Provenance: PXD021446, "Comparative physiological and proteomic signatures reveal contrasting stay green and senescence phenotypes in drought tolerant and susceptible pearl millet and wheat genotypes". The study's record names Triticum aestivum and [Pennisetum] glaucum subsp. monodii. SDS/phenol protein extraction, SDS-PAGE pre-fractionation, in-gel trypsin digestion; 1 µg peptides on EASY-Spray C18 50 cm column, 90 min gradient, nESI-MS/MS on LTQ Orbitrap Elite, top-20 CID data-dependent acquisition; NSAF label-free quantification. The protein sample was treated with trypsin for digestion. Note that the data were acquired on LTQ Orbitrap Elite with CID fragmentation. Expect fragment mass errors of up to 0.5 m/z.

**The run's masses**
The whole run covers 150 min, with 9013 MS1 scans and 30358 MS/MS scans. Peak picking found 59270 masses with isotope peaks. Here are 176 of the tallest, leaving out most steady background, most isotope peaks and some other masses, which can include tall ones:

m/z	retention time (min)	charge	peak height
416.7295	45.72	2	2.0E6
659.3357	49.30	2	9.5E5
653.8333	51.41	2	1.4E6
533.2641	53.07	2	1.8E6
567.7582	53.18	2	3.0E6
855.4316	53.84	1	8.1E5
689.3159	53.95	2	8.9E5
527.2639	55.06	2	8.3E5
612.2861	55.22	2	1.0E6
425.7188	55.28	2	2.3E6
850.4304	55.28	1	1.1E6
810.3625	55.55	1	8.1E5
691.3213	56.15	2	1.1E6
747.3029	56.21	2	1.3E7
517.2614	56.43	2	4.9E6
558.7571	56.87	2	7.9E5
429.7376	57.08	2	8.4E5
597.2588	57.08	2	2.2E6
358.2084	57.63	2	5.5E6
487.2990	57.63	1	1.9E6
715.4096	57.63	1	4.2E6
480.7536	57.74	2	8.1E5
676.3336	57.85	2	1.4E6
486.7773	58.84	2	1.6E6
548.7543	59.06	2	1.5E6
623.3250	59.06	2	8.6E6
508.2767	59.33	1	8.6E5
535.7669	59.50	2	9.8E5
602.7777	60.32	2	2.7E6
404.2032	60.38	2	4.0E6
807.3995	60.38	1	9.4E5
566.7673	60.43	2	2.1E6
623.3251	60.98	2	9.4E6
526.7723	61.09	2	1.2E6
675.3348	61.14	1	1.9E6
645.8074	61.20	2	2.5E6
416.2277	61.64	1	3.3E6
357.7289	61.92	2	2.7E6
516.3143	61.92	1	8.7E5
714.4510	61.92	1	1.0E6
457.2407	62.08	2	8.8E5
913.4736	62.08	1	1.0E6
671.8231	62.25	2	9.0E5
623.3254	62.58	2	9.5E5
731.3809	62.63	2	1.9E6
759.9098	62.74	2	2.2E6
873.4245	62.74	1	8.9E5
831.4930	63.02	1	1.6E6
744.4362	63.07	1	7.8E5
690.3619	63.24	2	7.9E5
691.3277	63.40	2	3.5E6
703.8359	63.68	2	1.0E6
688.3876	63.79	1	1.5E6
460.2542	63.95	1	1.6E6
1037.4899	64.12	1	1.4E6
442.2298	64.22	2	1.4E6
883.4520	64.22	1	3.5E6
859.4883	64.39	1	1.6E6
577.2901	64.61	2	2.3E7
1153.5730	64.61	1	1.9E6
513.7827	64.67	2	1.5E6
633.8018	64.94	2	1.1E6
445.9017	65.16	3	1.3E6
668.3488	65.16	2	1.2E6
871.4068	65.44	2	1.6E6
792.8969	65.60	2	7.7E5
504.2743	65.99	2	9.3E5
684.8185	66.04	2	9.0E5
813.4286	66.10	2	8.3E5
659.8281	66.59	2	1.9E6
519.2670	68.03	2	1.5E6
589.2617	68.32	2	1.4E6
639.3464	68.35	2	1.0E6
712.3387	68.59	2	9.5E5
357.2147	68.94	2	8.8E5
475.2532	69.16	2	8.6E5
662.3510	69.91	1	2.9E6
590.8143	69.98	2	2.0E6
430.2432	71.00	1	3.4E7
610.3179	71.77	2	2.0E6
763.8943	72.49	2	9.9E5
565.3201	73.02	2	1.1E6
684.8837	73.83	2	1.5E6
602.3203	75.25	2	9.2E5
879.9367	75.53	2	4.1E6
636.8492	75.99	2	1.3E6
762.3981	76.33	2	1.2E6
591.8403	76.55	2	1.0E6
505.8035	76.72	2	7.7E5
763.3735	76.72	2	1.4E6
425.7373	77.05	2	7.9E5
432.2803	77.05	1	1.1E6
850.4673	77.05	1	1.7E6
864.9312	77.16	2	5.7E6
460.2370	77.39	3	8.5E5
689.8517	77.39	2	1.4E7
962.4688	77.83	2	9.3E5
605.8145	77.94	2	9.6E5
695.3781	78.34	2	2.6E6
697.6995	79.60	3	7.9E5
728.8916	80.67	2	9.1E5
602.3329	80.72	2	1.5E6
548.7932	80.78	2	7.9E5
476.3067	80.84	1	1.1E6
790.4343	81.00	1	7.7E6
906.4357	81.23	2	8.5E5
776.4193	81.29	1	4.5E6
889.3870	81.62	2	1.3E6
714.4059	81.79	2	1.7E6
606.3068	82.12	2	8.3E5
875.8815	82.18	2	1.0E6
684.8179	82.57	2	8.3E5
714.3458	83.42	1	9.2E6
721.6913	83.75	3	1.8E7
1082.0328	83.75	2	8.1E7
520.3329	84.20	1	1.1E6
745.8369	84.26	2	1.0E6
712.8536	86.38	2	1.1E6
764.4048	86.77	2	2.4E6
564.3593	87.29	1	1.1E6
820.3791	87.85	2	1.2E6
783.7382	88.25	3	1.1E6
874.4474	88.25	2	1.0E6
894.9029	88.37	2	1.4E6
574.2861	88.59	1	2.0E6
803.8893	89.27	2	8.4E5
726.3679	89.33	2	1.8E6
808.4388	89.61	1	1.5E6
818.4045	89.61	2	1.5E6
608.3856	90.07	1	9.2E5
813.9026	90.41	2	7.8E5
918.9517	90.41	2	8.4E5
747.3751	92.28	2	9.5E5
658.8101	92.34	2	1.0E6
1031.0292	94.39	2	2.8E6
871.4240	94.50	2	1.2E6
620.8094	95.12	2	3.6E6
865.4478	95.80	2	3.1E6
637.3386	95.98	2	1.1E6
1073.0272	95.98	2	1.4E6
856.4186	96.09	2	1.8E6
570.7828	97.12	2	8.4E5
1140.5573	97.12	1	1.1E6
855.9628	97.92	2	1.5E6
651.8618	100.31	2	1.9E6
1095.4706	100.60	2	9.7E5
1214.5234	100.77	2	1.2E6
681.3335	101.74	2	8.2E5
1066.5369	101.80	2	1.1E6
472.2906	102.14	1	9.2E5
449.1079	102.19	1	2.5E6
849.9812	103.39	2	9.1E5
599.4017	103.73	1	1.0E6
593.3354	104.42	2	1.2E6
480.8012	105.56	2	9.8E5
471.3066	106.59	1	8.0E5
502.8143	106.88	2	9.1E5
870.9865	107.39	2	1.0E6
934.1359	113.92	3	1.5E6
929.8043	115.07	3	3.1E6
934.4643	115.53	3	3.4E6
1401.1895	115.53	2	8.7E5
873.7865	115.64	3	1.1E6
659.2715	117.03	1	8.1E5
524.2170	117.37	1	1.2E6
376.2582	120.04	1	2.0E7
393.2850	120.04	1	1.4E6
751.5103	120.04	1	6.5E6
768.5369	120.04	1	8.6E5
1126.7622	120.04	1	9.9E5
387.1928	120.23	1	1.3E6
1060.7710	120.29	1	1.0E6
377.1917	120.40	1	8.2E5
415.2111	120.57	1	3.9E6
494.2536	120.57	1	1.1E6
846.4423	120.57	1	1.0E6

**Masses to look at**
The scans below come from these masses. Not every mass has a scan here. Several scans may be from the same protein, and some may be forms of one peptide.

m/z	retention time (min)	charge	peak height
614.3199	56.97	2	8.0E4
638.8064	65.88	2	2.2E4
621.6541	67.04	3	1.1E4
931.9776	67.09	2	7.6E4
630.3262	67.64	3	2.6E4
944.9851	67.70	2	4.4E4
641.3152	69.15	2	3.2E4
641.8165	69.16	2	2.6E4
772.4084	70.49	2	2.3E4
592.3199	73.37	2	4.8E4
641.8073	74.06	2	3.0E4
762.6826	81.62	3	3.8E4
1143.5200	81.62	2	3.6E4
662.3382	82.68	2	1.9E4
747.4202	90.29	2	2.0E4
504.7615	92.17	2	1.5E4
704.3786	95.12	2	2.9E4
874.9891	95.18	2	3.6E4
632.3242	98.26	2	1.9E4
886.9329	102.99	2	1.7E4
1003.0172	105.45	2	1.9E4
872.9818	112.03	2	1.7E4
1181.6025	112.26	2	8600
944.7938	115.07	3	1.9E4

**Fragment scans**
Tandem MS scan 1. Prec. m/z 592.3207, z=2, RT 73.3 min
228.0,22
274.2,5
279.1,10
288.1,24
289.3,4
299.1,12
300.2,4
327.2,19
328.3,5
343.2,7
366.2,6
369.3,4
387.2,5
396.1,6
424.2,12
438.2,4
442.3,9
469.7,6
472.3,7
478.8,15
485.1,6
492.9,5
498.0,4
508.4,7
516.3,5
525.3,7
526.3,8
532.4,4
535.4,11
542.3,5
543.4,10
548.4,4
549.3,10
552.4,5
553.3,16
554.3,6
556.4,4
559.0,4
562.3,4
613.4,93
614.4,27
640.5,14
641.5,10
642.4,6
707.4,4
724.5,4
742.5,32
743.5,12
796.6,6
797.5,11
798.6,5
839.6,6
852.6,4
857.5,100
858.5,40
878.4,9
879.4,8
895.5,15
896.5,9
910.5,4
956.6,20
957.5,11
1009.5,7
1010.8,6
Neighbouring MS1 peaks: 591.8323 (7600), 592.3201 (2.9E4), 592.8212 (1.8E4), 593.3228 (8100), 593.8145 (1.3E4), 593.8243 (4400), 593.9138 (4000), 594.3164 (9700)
Ions assigned: y7 at 857.5; y5 at 613.4; y7 13C at 858.5; y6 at 742.5; y5 13C at 614.4; b3 at 228.0; y8 at 956.6; b4 at 327.2; b6-H2O at 553.3; y8++ at 478.8; b5-H2O at 424.2; y6 13C at 743.5; y8 13C at 957.5; y9++ at 535.4; b8 at 797.5; b5 at 442.3; b10 at 1009.5; b6-H2O 13C at 554.3; y4 at 516.3; b8 13C at 798.6; y2 at 274.2; y3 at 387.2; b9 at 910.5; y6-H2O at 724.5; y3-H2O at 369.3
Sequences that fit:
- GGLVDEPELVR, 0.99

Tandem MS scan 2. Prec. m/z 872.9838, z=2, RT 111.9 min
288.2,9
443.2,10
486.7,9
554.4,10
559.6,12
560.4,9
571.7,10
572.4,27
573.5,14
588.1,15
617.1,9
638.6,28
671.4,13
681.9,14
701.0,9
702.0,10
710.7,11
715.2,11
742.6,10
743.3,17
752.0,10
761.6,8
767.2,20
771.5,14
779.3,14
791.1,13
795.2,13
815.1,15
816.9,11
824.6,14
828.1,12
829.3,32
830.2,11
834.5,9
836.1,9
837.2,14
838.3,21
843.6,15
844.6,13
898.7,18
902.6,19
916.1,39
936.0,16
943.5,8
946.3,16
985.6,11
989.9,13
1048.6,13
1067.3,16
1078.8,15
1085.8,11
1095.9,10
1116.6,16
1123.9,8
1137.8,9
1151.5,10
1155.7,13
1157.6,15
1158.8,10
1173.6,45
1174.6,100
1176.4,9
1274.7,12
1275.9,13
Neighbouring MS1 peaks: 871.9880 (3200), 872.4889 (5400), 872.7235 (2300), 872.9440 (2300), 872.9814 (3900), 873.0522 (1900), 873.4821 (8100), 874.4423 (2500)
Ions assigned: b11 at 1174.6; y11 at 1173.6; b5 at 572.4; y8 at 902.6; b8 at 843.6; b11-NH3 at 1157.6; y11-H2O at 1155.7; y12 at 1274.7; b11-NH3 13C at 1158.8; b5-H2O or y5-NH3 at 554.4
Sequences that fit:
- [Gln->pyro-Glu]-QLVFTPSSPSFTPLLK, 0.40

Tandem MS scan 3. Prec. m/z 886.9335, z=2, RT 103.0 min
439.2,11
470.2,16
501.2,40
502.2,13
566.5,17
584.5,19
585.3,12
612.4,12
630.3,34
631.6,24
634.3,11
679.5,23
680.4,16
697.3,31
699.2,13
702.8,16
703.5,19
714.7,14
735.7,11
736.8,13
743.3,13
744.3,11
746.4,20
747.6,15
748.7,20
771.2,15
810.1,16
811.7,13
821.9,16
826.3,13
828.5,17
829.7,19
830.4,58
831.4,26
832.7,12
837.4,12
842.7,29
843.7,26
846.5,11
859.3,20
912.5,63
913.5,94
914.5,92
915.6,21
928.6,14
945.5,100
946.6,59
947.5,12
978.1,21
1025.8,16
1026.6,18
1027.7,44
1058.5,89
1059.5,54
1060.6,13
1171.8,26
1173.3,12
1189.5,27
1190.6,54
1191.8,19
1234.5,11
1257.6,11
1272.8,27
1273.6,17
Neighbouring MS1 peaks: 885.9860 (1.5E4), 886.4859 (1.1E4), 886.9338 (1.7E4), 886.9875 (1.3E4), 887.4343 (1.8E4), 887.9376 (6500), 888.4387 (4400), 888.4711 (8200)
Ions assigned: y7 at 945.5; y8 at 1058.5; y7 13C at 946.6; y6 at 830.4; y8 13C at 1059.5; y3 or b4 at 501.2; y4 at 630.3; b6-H2O at 697.3; y10 or b11 at 1272.8; y6 13C at 831.4; b7 at 828.5; y5 at 743.3
Sequences that fit:
- ELEETLLDSIEYYR, 0.99

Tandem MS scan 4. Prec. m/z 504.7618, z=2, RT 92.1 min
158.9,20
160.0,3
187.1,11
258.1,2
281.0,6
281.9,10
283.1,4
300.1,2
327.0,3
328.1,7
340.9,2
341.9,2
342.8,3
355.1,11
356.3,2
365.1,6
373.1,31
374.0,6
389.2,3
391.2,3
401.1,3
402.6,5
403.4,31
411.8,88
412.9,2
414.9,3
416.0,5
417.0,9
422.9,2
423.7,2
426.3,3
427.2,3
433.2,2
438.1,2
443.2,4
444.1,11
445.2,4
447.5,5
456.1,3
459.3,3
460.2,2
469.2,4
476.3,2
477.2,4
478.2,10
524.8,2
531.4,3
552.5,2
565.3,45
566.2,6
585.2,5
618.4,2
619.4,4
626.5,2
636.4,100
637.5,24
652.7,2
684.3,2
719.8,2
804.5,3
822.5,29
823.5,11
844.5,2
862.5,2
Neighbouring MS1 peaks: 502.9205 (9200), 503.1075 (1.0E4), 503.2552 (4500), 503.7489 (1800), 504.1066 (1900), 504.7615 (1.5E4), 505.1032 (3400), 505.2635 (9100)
Ions assigned: y6 at 636.4; y7++ at 411.8; y5 at 565.3; b3 at 373.1; y7 at 822.5; y6 13C at 637.5; b2 at 187.1; b3-H2O at 355.1; b4 at 444.1; y7 13C at 823.5; y4 at 478.2; y3 at 365.1; y5 13C at 566.2; b3 13C at 374.0; y6-NH3 at 619.4; b4 13C at 445.2; y6-H2O at 618.4; b3-H2O 13C at 356.3
Sequences that fit:
- DAWASIFAK, 0.99

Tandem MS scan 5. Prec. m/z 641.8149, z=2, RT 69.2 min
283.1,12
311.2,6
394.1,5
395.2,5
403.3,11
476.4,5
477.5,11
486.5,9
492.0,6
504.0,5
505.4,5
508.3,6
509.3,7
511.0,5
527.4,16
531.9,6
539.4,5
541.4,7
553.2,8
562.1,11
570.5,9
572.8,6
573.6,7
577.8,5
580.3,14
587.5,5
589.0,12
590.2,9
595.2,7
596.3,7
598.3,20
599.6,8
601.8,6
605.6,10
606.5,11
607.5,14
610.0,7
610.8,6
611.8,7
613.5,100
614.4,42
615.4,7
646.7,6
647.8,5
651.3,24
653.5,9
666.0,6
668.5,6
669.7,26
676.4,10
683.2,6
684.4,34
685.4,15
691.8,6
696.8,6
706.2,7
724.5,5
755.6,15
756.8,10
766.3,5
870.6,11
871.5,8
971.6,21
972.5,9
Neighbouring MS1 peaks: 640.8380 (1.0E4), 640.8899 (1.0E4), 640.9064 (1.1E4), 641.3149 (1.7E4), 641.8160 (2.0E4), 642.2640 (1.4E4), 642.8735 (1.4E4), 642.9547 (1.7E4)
Ions assigned: y6 at 613.5; y6 13C at 614.4; y7 at 684.4; b6-H2O at 651.3; y10 at 971.6; b5 at 598.3; b4 at 527.4; y8 at 755.6; y7 13C at 685.4; b5-H2O at 580.3; y9 at 870.6; y4 at 403.3; y10-H2O++ at 477.5; y10 13C at 972.5; a5 at 570.5; y10++ at 486.5; y9 13C at 871.5; b4-H2O at 509.3; b2 at 311.2
Sequences that fit:
- YFTDAAPIGNGR selected as M+1, 0.99

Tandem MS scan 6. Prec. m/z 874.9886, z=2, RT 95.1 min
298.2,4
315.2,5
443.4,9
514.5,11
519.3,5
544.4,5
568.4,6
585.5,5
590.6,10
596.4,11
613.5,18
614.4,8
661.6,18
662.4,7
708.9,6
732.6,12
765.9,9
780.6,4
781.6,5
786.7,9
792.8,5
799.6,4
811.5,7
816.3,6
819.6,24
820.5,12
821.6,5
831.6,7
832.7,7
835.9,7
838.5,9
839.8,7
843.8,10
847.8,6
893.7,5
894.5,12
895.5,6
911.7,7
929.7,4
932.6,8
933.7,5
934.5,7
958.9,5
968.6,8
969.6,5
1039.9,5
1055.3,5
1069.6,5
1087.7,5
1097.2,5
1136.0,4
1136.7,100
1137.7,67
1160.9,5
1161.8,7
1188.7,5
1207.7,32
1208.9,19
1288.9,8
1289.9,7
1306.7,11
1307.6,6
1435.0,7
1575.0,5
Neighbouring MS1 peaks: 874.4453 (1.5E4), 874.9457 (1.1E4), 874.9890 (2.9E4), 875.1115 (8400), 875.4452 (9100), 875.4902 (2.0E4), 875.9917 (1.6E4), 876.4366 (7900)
Ions assigned: y10 at 1136.7; y10 13C at 1137.7; y11 at 1207.7; y11 13C at 1208.9; b5 at 613.5; b8 at 894.5; y4 at 514.5; y12 at 1306.7; b5-NH3 at 596.4; b3 at 443.4; y7-NH3 at 838.5; y8 at 968.6; y12-H2O at 1288.9; b5 13C at 614.4; y13 at 1435.0; b8 13C at 895.5; y12 13C at 1307.6; b14 at 1575.0; b2 at 315.2; y8 13C at 969.6; b7 at 781.6; b2-NH3 at 298.2
Sequences that fit:
- WQQVAPALPEDLIIR, 0.99

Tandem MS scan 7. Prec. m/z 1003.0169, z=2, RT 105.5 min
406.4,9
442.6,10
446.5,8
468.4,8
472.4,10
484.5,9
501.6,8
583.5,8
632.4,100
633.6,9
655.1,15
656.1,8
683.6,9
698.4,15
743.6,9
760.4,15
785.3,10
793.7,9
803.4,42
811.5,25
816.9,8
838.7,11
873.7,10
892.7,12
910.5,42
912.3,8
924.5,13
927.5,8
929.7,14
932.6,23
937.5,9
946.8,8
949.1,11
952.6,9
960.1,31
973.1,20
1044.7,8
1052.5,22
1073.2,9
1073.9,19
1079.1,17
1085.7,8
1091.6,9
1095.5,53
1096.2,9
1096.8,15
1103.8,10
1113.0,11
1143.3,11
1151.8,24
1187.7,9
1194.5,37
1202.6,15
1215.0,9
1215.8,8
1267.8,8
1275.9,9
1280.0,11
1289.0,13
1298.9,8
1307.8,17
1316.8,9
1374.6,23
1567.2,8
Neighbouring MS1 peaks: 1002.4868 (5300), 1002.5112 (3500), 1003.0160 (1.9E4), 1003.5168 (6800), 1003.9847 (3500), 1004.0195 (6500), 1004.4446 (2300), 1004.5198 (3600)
Ions assigned: y6 at 632.4; y9 at 1095.5; y7 at 803.4; b9 at 910.5; y10 at 1194.5; b8 at 811.5; y8 at 932.6; y11 at 1307.8; b11 at 1202.6; b7 at 698.4; b5 at 472.4
Sequences that fit:
- DVADALLLVYEK[Carbamyl]PESSGR, 0.40

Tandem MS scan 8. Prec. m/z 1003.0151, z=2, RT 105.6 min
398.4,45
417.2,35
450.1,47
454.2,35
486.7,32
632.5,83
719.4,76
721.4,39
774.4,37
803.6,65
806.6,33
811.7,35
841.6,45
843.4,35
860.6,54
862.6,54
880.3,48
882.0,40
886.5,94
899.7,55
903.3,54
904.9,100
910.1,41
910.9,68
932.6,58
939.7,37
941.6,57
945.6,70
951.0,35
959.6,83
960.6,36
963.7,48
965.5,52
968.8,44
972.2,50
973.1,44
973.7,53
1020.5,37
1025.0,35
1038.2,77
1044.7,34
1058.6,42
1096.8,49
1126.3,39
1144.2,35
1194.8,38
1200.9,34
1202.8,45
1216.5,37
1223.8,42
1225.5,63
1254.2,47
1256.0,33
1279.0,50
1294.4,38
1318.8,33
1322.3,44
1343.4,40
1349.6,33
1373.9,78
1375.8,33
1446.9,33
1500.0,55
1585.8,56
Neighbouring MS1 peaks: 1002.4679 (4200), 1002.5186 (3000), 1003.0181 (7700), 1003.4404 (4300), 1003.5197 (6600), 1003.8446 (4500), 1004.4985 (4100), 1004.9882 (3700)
Ions assigned: y6 at 632.5; b12 at 1373.9; y7 at 803.6; y8 at 932.6; y15++ at 860.6; b11 at 1202.8; y10 at 1194.8; b8 at 811.7
Sequences that fit:
- DVADALLLVYEK[Carbamyl]PESSGR, 0.40

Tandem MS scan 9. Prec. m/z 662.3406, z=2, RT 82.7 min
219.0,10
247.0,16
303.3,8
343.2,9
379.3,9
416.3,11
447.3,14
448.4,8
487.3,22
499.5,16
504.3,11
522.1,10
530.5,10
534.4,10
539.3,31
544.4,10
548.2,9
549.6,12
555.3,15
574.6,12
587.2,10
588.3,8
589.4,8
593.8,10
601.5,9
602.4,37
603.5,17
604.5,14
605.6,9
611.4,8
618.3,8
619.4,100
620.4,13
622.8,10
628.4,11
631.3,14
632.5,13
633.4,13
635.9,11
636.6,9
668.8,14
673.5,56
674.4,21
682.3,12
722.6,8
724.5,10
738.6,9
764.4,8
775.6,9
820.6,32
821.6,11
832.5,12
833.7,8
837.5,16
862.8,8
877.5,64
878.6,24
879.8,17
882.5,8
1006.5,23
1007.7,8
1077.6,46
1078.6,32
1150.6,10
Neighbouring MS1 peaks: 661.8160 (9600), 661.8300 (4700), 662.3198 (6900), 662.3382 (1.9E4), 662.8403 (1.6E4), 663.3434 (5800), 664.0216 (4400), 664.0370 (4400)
Ions assigned: y8 at 877.5; y6 at 673.5; y10 at 1077.6; y5 at 602.4; y10 13C at 1078.6; y7 at 820.6; y10++ at 539.3; y8 13C at 878.6; y9 at 1006.5; y4 at 487.3; y6 13C at 674.4; y5 13C at 603.5; b8 at 837.5; b4 at 447.3; b6-H2O at 633.4; y3 at 416.3; y7 13C at 821.6; b5 at 504.3; y2 at 303.3; b7 at 722.6
Sequences that fit:
- FVAEGFADALQR, 0.99

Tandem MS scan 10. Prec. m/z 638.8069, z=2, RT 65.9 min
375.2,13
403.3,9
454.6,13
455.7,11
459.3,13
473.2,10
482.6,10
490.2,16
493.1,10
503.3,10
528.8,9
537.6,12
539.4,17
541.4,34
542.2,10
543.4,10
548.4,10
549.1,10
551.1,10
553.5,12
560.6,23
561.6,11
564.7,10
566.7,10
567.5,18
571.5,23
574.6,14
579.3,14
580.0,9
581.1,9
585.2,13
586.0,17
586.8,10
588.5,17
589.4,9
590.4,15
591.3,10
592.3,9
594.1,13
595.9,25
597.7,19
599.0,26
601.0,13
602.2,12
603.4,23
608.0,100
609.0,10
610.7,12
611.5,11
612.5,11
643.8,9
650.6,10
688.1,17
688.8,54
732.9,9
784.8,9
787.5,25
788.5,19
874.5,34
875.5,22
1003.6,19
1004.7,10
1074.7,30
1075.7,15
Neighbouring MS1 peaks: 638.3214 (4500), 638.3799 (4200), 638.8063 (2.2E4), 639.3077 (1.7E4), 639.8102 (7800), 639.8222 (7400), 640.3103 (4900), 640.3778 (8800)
Ions assigned: y5 at 541.4; y8 at 874.5; y10 at 1074.7; y7 at 787.5; y8 13C at 875.5; y9 at 1003.6; y11++ at 588.5; b5 at 490.2; y10 13C at 1075.7; y9 13C at 1004.7; y5 13C at 542.2; b4 at 403.3
Sequences that fit:
- TTAESVFSSGYK, 0.99

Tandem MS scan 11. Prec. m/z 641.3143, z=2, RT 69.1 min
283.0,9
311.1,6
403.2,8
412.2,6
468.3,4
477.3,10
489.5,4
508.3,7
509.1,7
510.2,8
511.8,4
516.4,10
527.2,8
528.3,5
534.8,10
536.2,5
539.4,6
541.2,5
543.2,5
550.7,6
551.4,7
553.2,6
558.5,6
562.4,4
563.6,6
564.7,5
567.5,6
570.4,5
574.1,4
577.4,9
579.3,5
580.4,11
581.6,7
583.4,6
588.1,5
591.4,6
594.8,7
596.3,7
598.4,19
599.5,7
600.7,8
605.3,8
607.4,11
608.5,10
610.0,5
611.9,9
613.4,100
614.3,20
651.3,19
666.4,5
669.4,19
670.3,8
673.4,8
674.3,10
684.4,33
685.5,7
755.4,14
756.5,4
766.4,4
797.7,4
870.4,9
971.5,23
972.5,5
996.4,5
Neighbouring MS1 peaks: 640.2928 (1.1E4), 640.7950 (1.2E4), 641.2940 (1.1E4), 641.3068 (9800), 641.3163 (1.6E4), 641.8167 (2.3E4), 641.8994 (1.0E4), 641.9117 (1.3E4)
Ions assigned: y6 at 613.4; y7 at 684.4; y10 at 971.5; y6 13C at 614.3; b6 at 669.4; b5 at 598.4; b6-H2O at 651.3; y8 at 755.4; b5-H2O at 580.4; y10-H2O++ at 477.3; y5 at 516.4; y9 at 870.4; a2 at 283.0; b4-NH3 at 510.2; y4 at 403.2; b4 at 527.2; b6 13C at 670.3; b5 13C at 599.5; y6-NH3 at 596.3; y7 13C at 685.5; b3 at 412.2; b2 at 311.1; y10 13C at 972.5; y7-H2O at 666.4; y8 13C at 756.5; b7 at 766.4
Sequences that fit:
- YFTDAAPIGNGR, 0.99

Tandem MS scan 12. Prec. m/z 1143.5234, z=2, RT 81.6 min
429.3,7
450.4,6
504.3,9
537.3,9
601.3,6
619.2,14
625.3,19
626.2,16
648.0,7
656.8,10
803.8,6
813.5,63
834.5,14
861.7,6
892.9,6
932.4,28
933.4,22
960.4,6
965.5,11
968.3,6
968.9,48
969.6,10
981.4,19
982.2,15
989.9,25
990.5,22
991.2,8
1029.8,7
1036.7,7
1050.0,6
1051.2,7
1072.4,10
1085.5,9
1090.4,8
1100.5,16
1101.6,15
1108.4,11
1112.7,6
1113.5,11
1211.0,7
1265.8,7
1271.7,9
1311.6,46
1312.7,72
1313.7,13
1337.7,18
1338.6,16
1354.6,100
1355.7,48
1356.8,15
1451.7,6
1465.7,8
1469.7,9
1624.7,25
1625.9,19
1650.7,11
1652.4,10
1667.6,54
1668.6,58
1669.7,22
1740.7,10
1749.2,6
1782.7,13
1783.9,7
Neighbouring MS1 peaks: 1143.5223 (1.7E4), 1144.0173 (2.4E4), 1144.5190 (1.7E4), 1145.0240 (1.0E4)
Ions assigned: no assignments
Sequences that fit: no confident match

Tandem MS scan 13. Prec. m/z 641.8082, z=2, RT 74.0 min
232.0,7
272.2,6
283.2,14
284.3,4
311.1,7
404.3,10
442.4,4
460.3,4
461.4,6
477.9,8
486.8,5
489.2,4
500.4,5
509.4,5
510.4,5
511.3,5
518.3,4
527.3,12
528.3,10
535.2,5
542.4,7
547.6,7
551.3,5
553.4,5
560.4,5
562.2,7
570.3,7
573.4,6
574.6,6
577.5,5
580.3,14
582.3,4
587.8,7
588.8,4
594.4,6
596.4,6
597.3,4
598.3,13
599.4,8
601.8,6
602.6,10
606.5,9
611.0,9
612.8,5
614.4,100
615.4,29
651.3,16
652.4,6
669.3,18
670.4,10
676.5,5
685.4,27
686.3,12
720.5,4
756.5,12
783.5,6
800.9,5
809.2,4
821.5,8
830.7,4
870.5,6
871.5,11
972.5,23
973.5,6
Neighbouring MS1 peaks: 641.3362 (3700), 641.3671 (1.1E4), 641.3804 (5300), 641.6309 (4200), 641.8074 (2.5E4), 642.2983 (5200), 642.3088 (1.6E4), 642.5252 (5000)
Relative to scan 11, the neutral mass is about 0.99 Da heavier. Shared peaks include scan 11's b2, b4, b5 and b6.
Ions assigned: y6 at 614.4; y6 13C at 615.4; y7 at 685.4; y10 at 972.5; b6 at 669.3; b6-H2O at 651.3; a2 at 283.2; b5-H2O at 580.3; b5 at 598.3; b4 at 527.3; y7 13C at 686.3; y8 at 756.5; y9 at 871.5; b6 13C at 670.4; y4 at 404.3; b2 at 311.1; a5 at 570.3; y6-H2O at 596.4; b6-H2O 13C at 652.4; y10 13C at 973.5; y10++ at 486.8
Sequences that fit:
- YFTDAAPIGN[Deamidated]GR, 0.95

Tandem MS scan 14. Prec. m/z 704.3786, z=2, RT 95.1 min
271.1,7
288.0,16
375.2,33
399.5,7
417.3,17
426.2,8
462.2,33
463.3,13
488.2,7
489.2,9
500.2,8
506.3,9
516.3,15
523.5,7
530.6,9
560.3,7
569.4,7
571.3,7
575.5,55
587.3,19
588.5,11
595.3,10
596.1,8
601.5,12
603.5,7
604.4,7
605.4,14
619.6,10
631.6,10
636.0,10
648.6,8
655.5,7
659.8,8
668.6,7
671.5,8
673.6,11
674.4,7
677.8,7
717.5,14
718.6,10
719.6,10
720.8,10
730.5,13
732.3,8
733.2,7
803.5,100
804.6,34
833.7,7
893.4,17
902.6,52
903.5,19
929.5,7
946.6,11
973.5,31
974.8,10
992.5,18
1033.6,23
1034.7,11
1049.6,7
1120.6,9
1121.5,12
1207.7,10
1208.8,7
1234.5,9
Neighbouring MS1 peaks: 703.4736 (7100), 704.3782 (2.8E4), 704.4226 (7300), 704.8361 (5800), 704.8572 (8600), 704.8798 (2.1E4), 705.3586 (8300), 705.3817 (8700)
Ions assigned: y7 at 803.5; y5 at 575.5; y8 at 902.6; y7 13C at 804.6; y4 at 462.2; y3 at 375.2; y9 at 973.5; b10 at 1033.6; y8 13C at 903.5; b6-H2O at 587.3; b4-H2O at 417.3; b3 or y2 at 288.0; b6 at 605.4; y4 13C at 463.3; b9 at 946.6; b10 13C at 1034.7; y11 at 1207.7; b5 at 506.3; y10 or b11 at 1120.6; b8 at 833.7; b5-H2O at 488.2; b9-NH3 at 929.5; y11 13C at 1208.8
Sequences that fit:
- AESFAVLDLSSLR, 0.99

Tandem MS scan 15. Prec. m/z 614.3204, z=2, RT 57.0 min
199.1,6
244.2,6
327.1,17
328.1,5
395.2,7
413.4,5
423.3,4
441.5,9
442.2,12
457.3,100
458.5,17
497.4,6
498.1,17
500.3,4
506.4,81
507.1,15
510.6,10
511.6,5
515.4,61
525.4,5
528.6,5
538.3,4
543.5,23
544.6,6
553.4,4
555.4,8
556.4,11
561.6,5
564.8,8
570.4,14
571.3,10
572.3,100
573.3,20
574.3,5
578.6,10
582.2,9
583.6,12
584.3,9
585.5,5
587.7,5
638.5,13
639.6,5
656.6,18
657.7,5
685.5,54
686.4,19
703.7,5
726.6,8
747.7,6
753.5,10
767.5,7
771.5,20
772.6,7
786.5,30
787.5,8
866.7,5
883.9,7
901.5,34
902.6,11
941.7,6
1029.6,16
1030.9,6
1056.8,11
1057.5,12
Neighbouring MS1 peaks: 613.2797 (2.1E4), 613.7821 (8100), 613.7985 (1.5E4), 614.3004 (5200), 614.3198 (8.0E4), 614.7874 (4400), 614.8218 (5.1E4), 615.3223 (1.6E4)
Ions assigned: y5 at 572.3; y4 at 457.3; y9-H2O++ at 506.4; y9++ at 515.4; y6 at 685.5; y8 at 901.5; y7 at 786.5; b7 at 771.5; y5 13C at 573.3; y6 13C at 686.4; b3 at 327.1; y4 13C at 458.5; y9 at 1029.6; b6-H2O at 638.5; b4 at 442.2; y8 13C at 902.6; b7-H2O at 753.5; y7 13C at 787.5; y5-NH3 at 555.4; y10++ at 564.8; b7 13C at 772.6; b2 at 199.1; b5-H2O at 525.4; b6-H2O 13C at 639.6
Sequences that fit:
- VVQDTIDPNAR, 0.99

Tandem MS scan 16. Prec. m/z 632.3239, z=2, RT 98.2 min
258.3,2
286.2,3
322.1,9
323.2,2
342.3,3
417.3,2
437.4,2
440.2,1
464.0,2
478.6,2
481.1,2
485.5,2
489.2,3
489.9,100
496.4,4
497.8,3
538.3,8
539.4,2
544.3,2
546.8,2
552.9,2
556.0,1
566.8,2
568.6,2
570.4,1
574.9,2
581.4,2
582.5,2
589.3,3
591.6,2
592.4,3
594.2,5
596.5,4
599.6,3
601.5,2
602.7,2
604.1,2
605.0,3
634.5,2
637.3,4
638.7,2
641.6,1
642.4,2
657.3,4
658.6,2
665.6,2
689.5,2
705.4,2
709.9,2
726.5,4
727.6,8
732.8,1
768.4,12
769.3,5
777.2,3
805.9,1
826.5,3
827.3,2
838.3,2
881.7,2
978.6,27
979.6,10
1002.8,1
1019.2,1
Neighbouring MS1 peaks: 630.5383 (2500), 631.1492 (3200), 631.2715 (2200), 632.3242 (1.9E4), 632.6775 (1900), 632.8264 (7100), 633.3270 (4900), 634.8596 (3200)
Ions assigned: y8++ at 489.9; y8 at 978.6; y6 at 768.4; y8 13C at 979.6; y2 at 322.1; y4 at 538.3; y6 13C at 769.3; y5 at 637.3; b5 at 496.4; b7 at 726.5; b3 at 286.2; y4 13C at 539.4
Sequences that fit:
- DGLPLMVTDFR, 0.99

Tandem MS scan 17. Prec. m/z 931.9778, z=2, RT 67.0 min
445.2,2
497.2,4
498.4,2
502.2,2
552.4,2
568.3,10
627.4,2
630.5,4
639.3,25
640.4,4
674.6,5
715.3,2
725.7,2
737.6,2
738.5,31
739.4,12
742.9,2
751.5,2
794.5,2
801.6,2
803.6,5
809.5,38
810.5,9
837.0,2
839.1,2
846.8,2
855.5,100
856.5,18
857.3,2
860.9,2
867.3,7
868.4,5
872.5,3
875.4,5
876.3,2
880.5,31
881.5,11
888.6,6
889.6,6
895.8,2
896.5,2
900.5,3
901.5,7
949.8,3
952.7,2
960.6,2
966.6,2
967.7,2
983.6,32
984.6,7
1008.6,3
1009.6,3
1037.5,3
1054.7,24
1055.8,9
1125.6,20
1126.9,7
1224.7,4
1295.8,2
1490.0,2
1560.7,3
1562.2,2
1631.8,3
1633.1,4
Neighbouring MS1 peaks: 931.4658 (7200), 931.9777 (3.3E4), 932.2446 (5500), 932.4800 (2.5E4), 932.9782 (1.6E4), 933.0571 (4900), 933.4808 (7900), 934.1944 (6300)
Ions assigned: y9 at 855.5; b9 at 809.5; y10 at 983.6; b8 at 738.5; b10 at 880.5; b7 at 639.3; y11 at 1054.7; y12 at 1125.6; y9 13C at 856.5; b8 13C at 739.4; b10 13C at 881.5; b6 at 568.3; y11 13C at 1055.8; b9 13C at 810.5; y10 13C at 984.6; y18++ at 803.6; b5 at 497.2; b7 13C at 640.4; y13 at 1224.7; y7 at 630.5; b18 at 1631.8; b17 at 1560.7; y11-NH3 at 1037.5; b11 at 1008.6; b16 at 1490.0; y14 at 1295.8; y10-NH3 at 966.6; y5 at 445.2; b5 13C at 498.4
Sequences that fit:
- [Acetyl]-SQPAAAAVAAQPQGQAAAGR, 0.99

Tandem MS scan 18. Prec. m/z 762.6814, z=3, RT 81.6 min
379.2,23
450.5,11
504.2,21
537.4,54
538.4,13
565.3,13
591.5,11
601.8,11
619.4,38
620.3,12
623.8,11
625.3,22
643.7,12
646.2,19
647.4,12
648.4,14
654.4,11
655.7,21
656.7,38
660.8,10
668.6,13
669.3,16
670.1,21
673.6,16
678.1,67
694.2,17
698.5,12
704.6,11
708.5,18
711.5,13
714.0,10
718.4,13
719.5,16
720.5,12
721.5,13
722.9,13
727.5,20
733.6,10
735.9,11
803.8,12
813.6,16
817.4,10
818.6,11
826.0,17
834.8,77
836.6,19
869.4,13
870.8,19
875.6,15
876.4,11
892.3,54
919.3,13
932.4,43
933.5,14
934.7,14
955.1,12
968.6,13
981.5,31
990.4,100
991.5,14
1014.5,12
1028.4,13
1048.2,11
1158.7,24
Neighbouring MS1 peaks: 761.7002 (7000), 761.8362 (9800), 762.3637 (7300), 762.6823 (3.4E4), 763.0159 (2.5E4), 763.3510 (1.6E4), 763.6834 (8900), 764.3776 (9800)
Ions assigned: y17++ at 990.4; y14++ at 834.8; y11++ at 678.1; y5 at 537.4; y15++ at 892.3; b9 at 932.4; b6 at 619.4; b11 at 1158.7; y3 at 379.2; y7 at 836.6; y6 at 708.5; b15++ at 875.6; b9 13C at 933.5; y5 13C at 538.4; b6 13C at 620.3; y7-H2O at 818.6; b8 at 817.4
Sequences that fit:
- SGYPVDPTDPEYEQK[Carbamyl]SAFGR, 0.90

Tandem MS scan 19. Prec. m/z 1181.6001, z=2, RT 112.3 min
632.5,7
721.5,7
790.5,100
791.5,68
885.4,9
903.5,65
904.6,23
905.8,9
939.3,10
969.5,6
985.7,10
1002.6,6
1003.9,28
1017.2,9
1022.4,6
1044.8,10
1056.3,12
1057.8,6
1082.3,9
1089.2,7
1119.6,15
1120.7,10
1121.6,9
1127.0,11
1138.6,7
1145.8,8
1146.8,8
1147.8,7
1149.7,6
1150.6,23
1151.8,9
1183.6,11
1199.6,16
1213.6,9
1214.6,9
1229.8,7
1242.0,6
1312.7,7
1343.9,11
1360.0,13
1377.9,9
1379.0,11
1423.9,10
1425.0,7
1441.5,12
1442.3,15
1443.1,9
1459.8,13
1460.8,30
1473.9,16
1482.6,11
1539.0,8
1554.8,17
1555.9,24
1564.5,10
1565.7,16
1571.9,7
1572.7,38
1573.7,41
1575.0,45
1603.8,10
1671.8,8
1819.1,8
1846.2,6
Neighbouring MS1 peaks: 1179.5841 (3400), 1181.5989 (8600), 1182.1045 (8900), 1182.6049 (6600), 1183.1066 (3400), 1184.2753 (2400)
Ions assigned: y7 at 790.5; y8 at 903.5; y14 at 1573.7; b15 at 1572.7; y8 13C at 904.6; b15-H2O at 1554.8; b14 at 1459.8; y8-H2O at 885.4; b12 at 1213.6; y12 at 1377.9; y17 at 1819.1; y9 at 1002.6; y10 at 1149.7
Sequences that fit:
- EDVLSASSPVDLFVLPGQAFDR, 0.90

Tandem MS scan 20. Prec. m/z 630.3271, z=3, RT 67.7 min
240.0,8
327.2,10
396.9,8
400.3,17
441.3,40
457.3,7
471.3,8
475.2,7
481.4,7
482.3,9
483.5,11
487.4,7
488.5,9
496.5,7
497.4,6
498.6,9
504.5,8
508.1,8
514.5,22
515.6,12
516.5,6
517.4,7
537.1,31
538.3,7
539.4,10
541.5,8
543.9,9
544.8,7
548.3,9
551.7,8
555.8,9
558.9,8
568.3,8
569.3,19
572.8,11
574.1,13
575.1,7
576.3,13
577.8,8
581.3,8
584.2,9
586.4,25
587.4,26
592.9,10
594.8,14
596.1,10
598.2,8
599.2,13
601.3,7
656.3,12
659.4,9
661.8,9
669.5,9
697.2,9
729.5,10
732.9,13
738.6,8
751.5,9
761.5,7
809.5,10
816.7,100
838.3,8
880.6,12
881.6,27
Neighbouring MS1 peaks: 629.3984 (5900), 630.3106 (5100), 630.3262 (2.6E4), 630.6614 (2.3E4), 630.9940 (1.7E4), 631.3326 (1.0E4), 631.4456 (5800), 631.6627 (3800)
Ions assigned: y18++ at 816.7; y9 at 881.6; y4 at 400.3; y12++ at 576.3; y6 at 599.2; b10 or y19++ at 880.6; y7 at 656.3; b9 at 809.5; a3 at 327.2; y14++ at 661.8; y15++ at 697.2; y5 at 471.3; b6 at 568.3; b8 at 738.6
Sequences that fit:
- [Acetyl]-SQPAAAAVAAQPQGQAPAGR, 0.99

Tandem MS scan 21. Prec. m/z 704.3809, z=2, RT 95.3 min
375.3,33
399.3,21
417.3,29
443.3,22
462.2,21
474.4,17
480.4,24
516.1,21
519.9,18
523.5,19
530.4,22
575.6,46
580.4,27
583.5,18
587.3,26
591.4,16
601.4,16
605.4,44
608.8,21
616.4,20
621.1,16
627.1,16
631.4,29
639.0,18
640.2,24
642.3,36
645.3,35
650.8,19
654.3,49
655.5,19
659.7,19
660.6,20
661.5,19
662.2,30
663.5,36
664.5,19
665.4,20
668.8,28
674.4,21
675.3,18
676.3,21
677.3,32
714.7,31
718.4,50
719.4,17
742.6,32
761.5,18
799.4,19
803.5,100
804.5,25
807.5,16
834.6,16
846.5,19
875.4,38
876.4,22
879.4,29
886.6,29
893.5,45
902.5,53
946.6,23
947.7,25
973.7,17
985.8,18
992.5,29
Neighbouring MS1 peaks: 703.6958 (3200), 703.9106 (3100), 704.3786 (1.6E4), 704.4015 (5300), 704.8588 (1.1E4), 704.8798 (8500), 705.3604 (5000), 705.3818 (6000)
Same precursor as scan 14 and at about the same time. Recurring here: scan 14's b6, b9, y3, y4, y7, y8 and y9.
Ions assigned: y7 at 803.5; y8 at 902.5; b7 at 718.4; b6 at 605.4; y3 at 375.3; b4-H2O at 417.3; b6-H2O at 587.3; y7 13C at 804.5; b9 at 946.6; y4 at 462.2; b7 13C at 719.4; y9 at 973.7
Sequences that fit:
- AESFAVLDLSSLR, 0.98

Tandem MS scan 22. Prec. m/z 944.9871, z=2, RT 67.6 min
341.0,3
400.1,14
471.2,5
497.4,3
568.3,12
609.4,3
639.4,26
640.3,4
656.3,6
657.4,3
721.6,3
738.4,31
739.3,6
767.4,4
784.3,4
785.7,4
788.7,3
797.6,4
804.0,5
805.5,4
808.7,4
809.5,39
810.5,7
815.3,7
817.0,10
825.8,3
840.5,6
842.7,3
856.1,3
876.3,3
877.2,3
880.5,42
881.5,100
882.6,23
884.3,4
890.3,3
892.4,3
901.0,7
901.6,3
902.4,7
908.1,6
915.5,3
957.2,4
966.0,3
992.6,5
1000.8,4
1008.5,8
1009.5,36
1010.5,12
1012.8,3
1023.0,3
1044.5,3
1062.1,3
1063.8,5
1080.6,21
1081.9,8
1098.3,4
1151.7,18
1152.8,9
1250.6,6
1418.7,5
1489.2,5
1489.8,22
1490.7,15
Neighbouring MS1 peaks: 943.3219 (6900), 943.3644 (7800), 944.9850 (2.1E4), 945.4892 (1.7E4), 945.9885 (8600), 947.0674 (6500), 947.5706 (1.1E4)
The same neutral mass as scan 20, in a different charge state and at about the same time. Shared peaks include that scan's b6, b8, b9, y4, y5, y7 and y9.
Ions assigned: y9 at 881.5; b10 at 880.5; b9 at 809.5; y10 at 1009.5; b8 at 738.4; b7 at 639.4; y9 13C at 882.6; b16 at 1489.8; y11 at 1080.6; y12 at 1151.7; b16 13C at 1490.7; y4 at 400.1; b6 at 568.3; y10 13C at 1010.5; y12 13C at 1152.8; b11 at 1008.5; b9 13C at 810.5; b8 13C at 739.3; y7 at 656.3; y10-NH3 at 992.6; y5 at 471.2; b15 at 1418.7; y8-NH3 at 767.4; b7 13C at 640.3; b5 at 497.4; y7 13C at 657.4
Sequences that fit:
- [Acetyl]-SQPAAAAVAAQPQGQAPAGR, 0.99

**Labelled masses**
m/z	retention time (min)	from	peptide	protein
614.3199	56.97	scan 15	VVQDTIDPNAR	UDP-glucuronate decarboxylase (A0A9R1IWG8)
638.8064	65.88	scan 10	TTAESVFSSGYK	FAD-binding PCMH-type domain-containing protein (A0A9R1L0F1)
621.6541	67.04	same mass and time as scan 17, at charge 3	[Acetyl]-SQPAAAAVAAQPQGQAAAGR	Uncharacterized protein (A0A9R1J9J1)
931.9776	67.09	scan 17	[Acetyl]-SQPAAAAVAAQPQGQAAAGR	Uncharacterized protein (A0A9R1J9J1)
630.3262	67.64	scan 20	[Acetyl]-SQPAAAAVAAQPQGQAPAGR	a variant or close relative of Uncharacterized protein (A0A9R1J9J1)
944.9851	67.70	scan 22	[Acetyl]-SQPAAAAVAAQPQGQAPAGR	a variant or close relative of Uncharacterized protein (A0A9R1J9J1)
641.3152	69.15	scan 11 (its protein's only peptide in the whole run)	YFTDAAPIGNGR	Glycosyl hydrolase family 95 N-terminal domain-containing protein (A0A9R1GWG1) (rests on one peptide)
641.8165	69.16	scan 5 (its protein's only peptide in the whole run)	YFTDAAPIGNGR selected as M+1	Glycosyl hydrolase family 95 N-terminal domain-containing protein (A0A9R1GWG1) (rests on one peptide)
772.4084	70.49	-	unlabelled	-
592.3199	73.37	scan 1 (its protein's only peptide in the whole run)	GGLVDEPELVR	Uncharacterized protein (A0A7H4LAP4) (rests on one peptide)
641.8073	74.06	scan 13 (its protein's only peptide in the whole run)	YFTDAAPIGN[Deamidated]GR	Glycosyl hydrolase family 95 N-terminal domain-containing protein (A0A9R1GWG1) (rests on one peptide)
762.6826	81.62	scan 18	SGYPVDPTDPEYEQK[Carbamyl]SAFGR	Uncharacterized protein (A0A9R1J9J1)
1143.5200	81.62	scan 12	unlabelled	-
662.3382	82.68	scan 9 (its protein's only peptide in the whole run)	FVAEGFADALQR	UBX domain-containing protein (A0A3B5YXV3) (rests on one peptide)
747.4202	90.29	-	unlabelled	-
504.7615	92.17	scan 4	DAWASIFAK	FAD-binding PCMH-type domain-containing protein (A0A9R1L0F1)
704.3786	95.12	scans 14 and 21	AESFAVLDLSSLR	FAD-binding PCMH-type domain-containing protein (A0A9R1L0F1)
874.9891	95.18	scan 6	WQQVAPALPEDLIIR	FAD-binding PCMH-type domain-containing protein (A0A9R1L0F1)
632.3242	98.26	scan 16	DGLPLMVTDFR	UDP-glucuronate decarboxylase (A0A9R1IWG8)
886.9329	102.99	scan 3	ELEETLLDSIEYYR	NAD-dependent epimerase/dehydratase domain-containing protein (A0A3B6KKJ3)
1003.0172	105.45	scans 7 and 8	DVADALLLVYEK[Carbamyl]PESSGR (only a guess)	NAD-dependent epimerase/dehydratase domain-containing protein (A0A3B6KKJ3), if the peptide is right
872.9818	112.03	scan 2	[Gln->pyro-Glu]-QLVFTPSSPSFTPLLK (only a guess)	FAD-binding PCMH-type domain-containing protein (A0A9R1L0F1), if the peptide is right
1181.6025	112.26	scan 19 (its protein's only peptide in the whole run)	EDVLSASSPVDLFVLPGQAFDR	5-formyltetrahydrofolate cyclo-ligase (A0A7H4LF33) (rests on one peptide)
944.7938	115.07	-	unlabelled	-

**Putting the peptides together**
- Scans 4, 6, 10, 14 and 21: 4 peptides of FAD-binding PCMH-type domain-containing protein (CFC21_078147, A0A9R1L0F1, Triticum aestivum). These scans cover residues 121-133, 272-286, 352-363 and 376-384 of its 525 residues. Scan 2 may belong here too.
- Scans 15 and 16: 2 peptides of UDP-glucuronate decarboxylase (CFC21_012035, A0A9R1IWG8, Triticum aestivum). These scans cover residues 372-382 and 417-427 of its 444 residues.
- Scans 17, 18, 20 and 22: 3 peptides of Uncharacterized protein (CFC21_023850, A0A9R1J9J1, Triticum aestivum) or of its close relatives.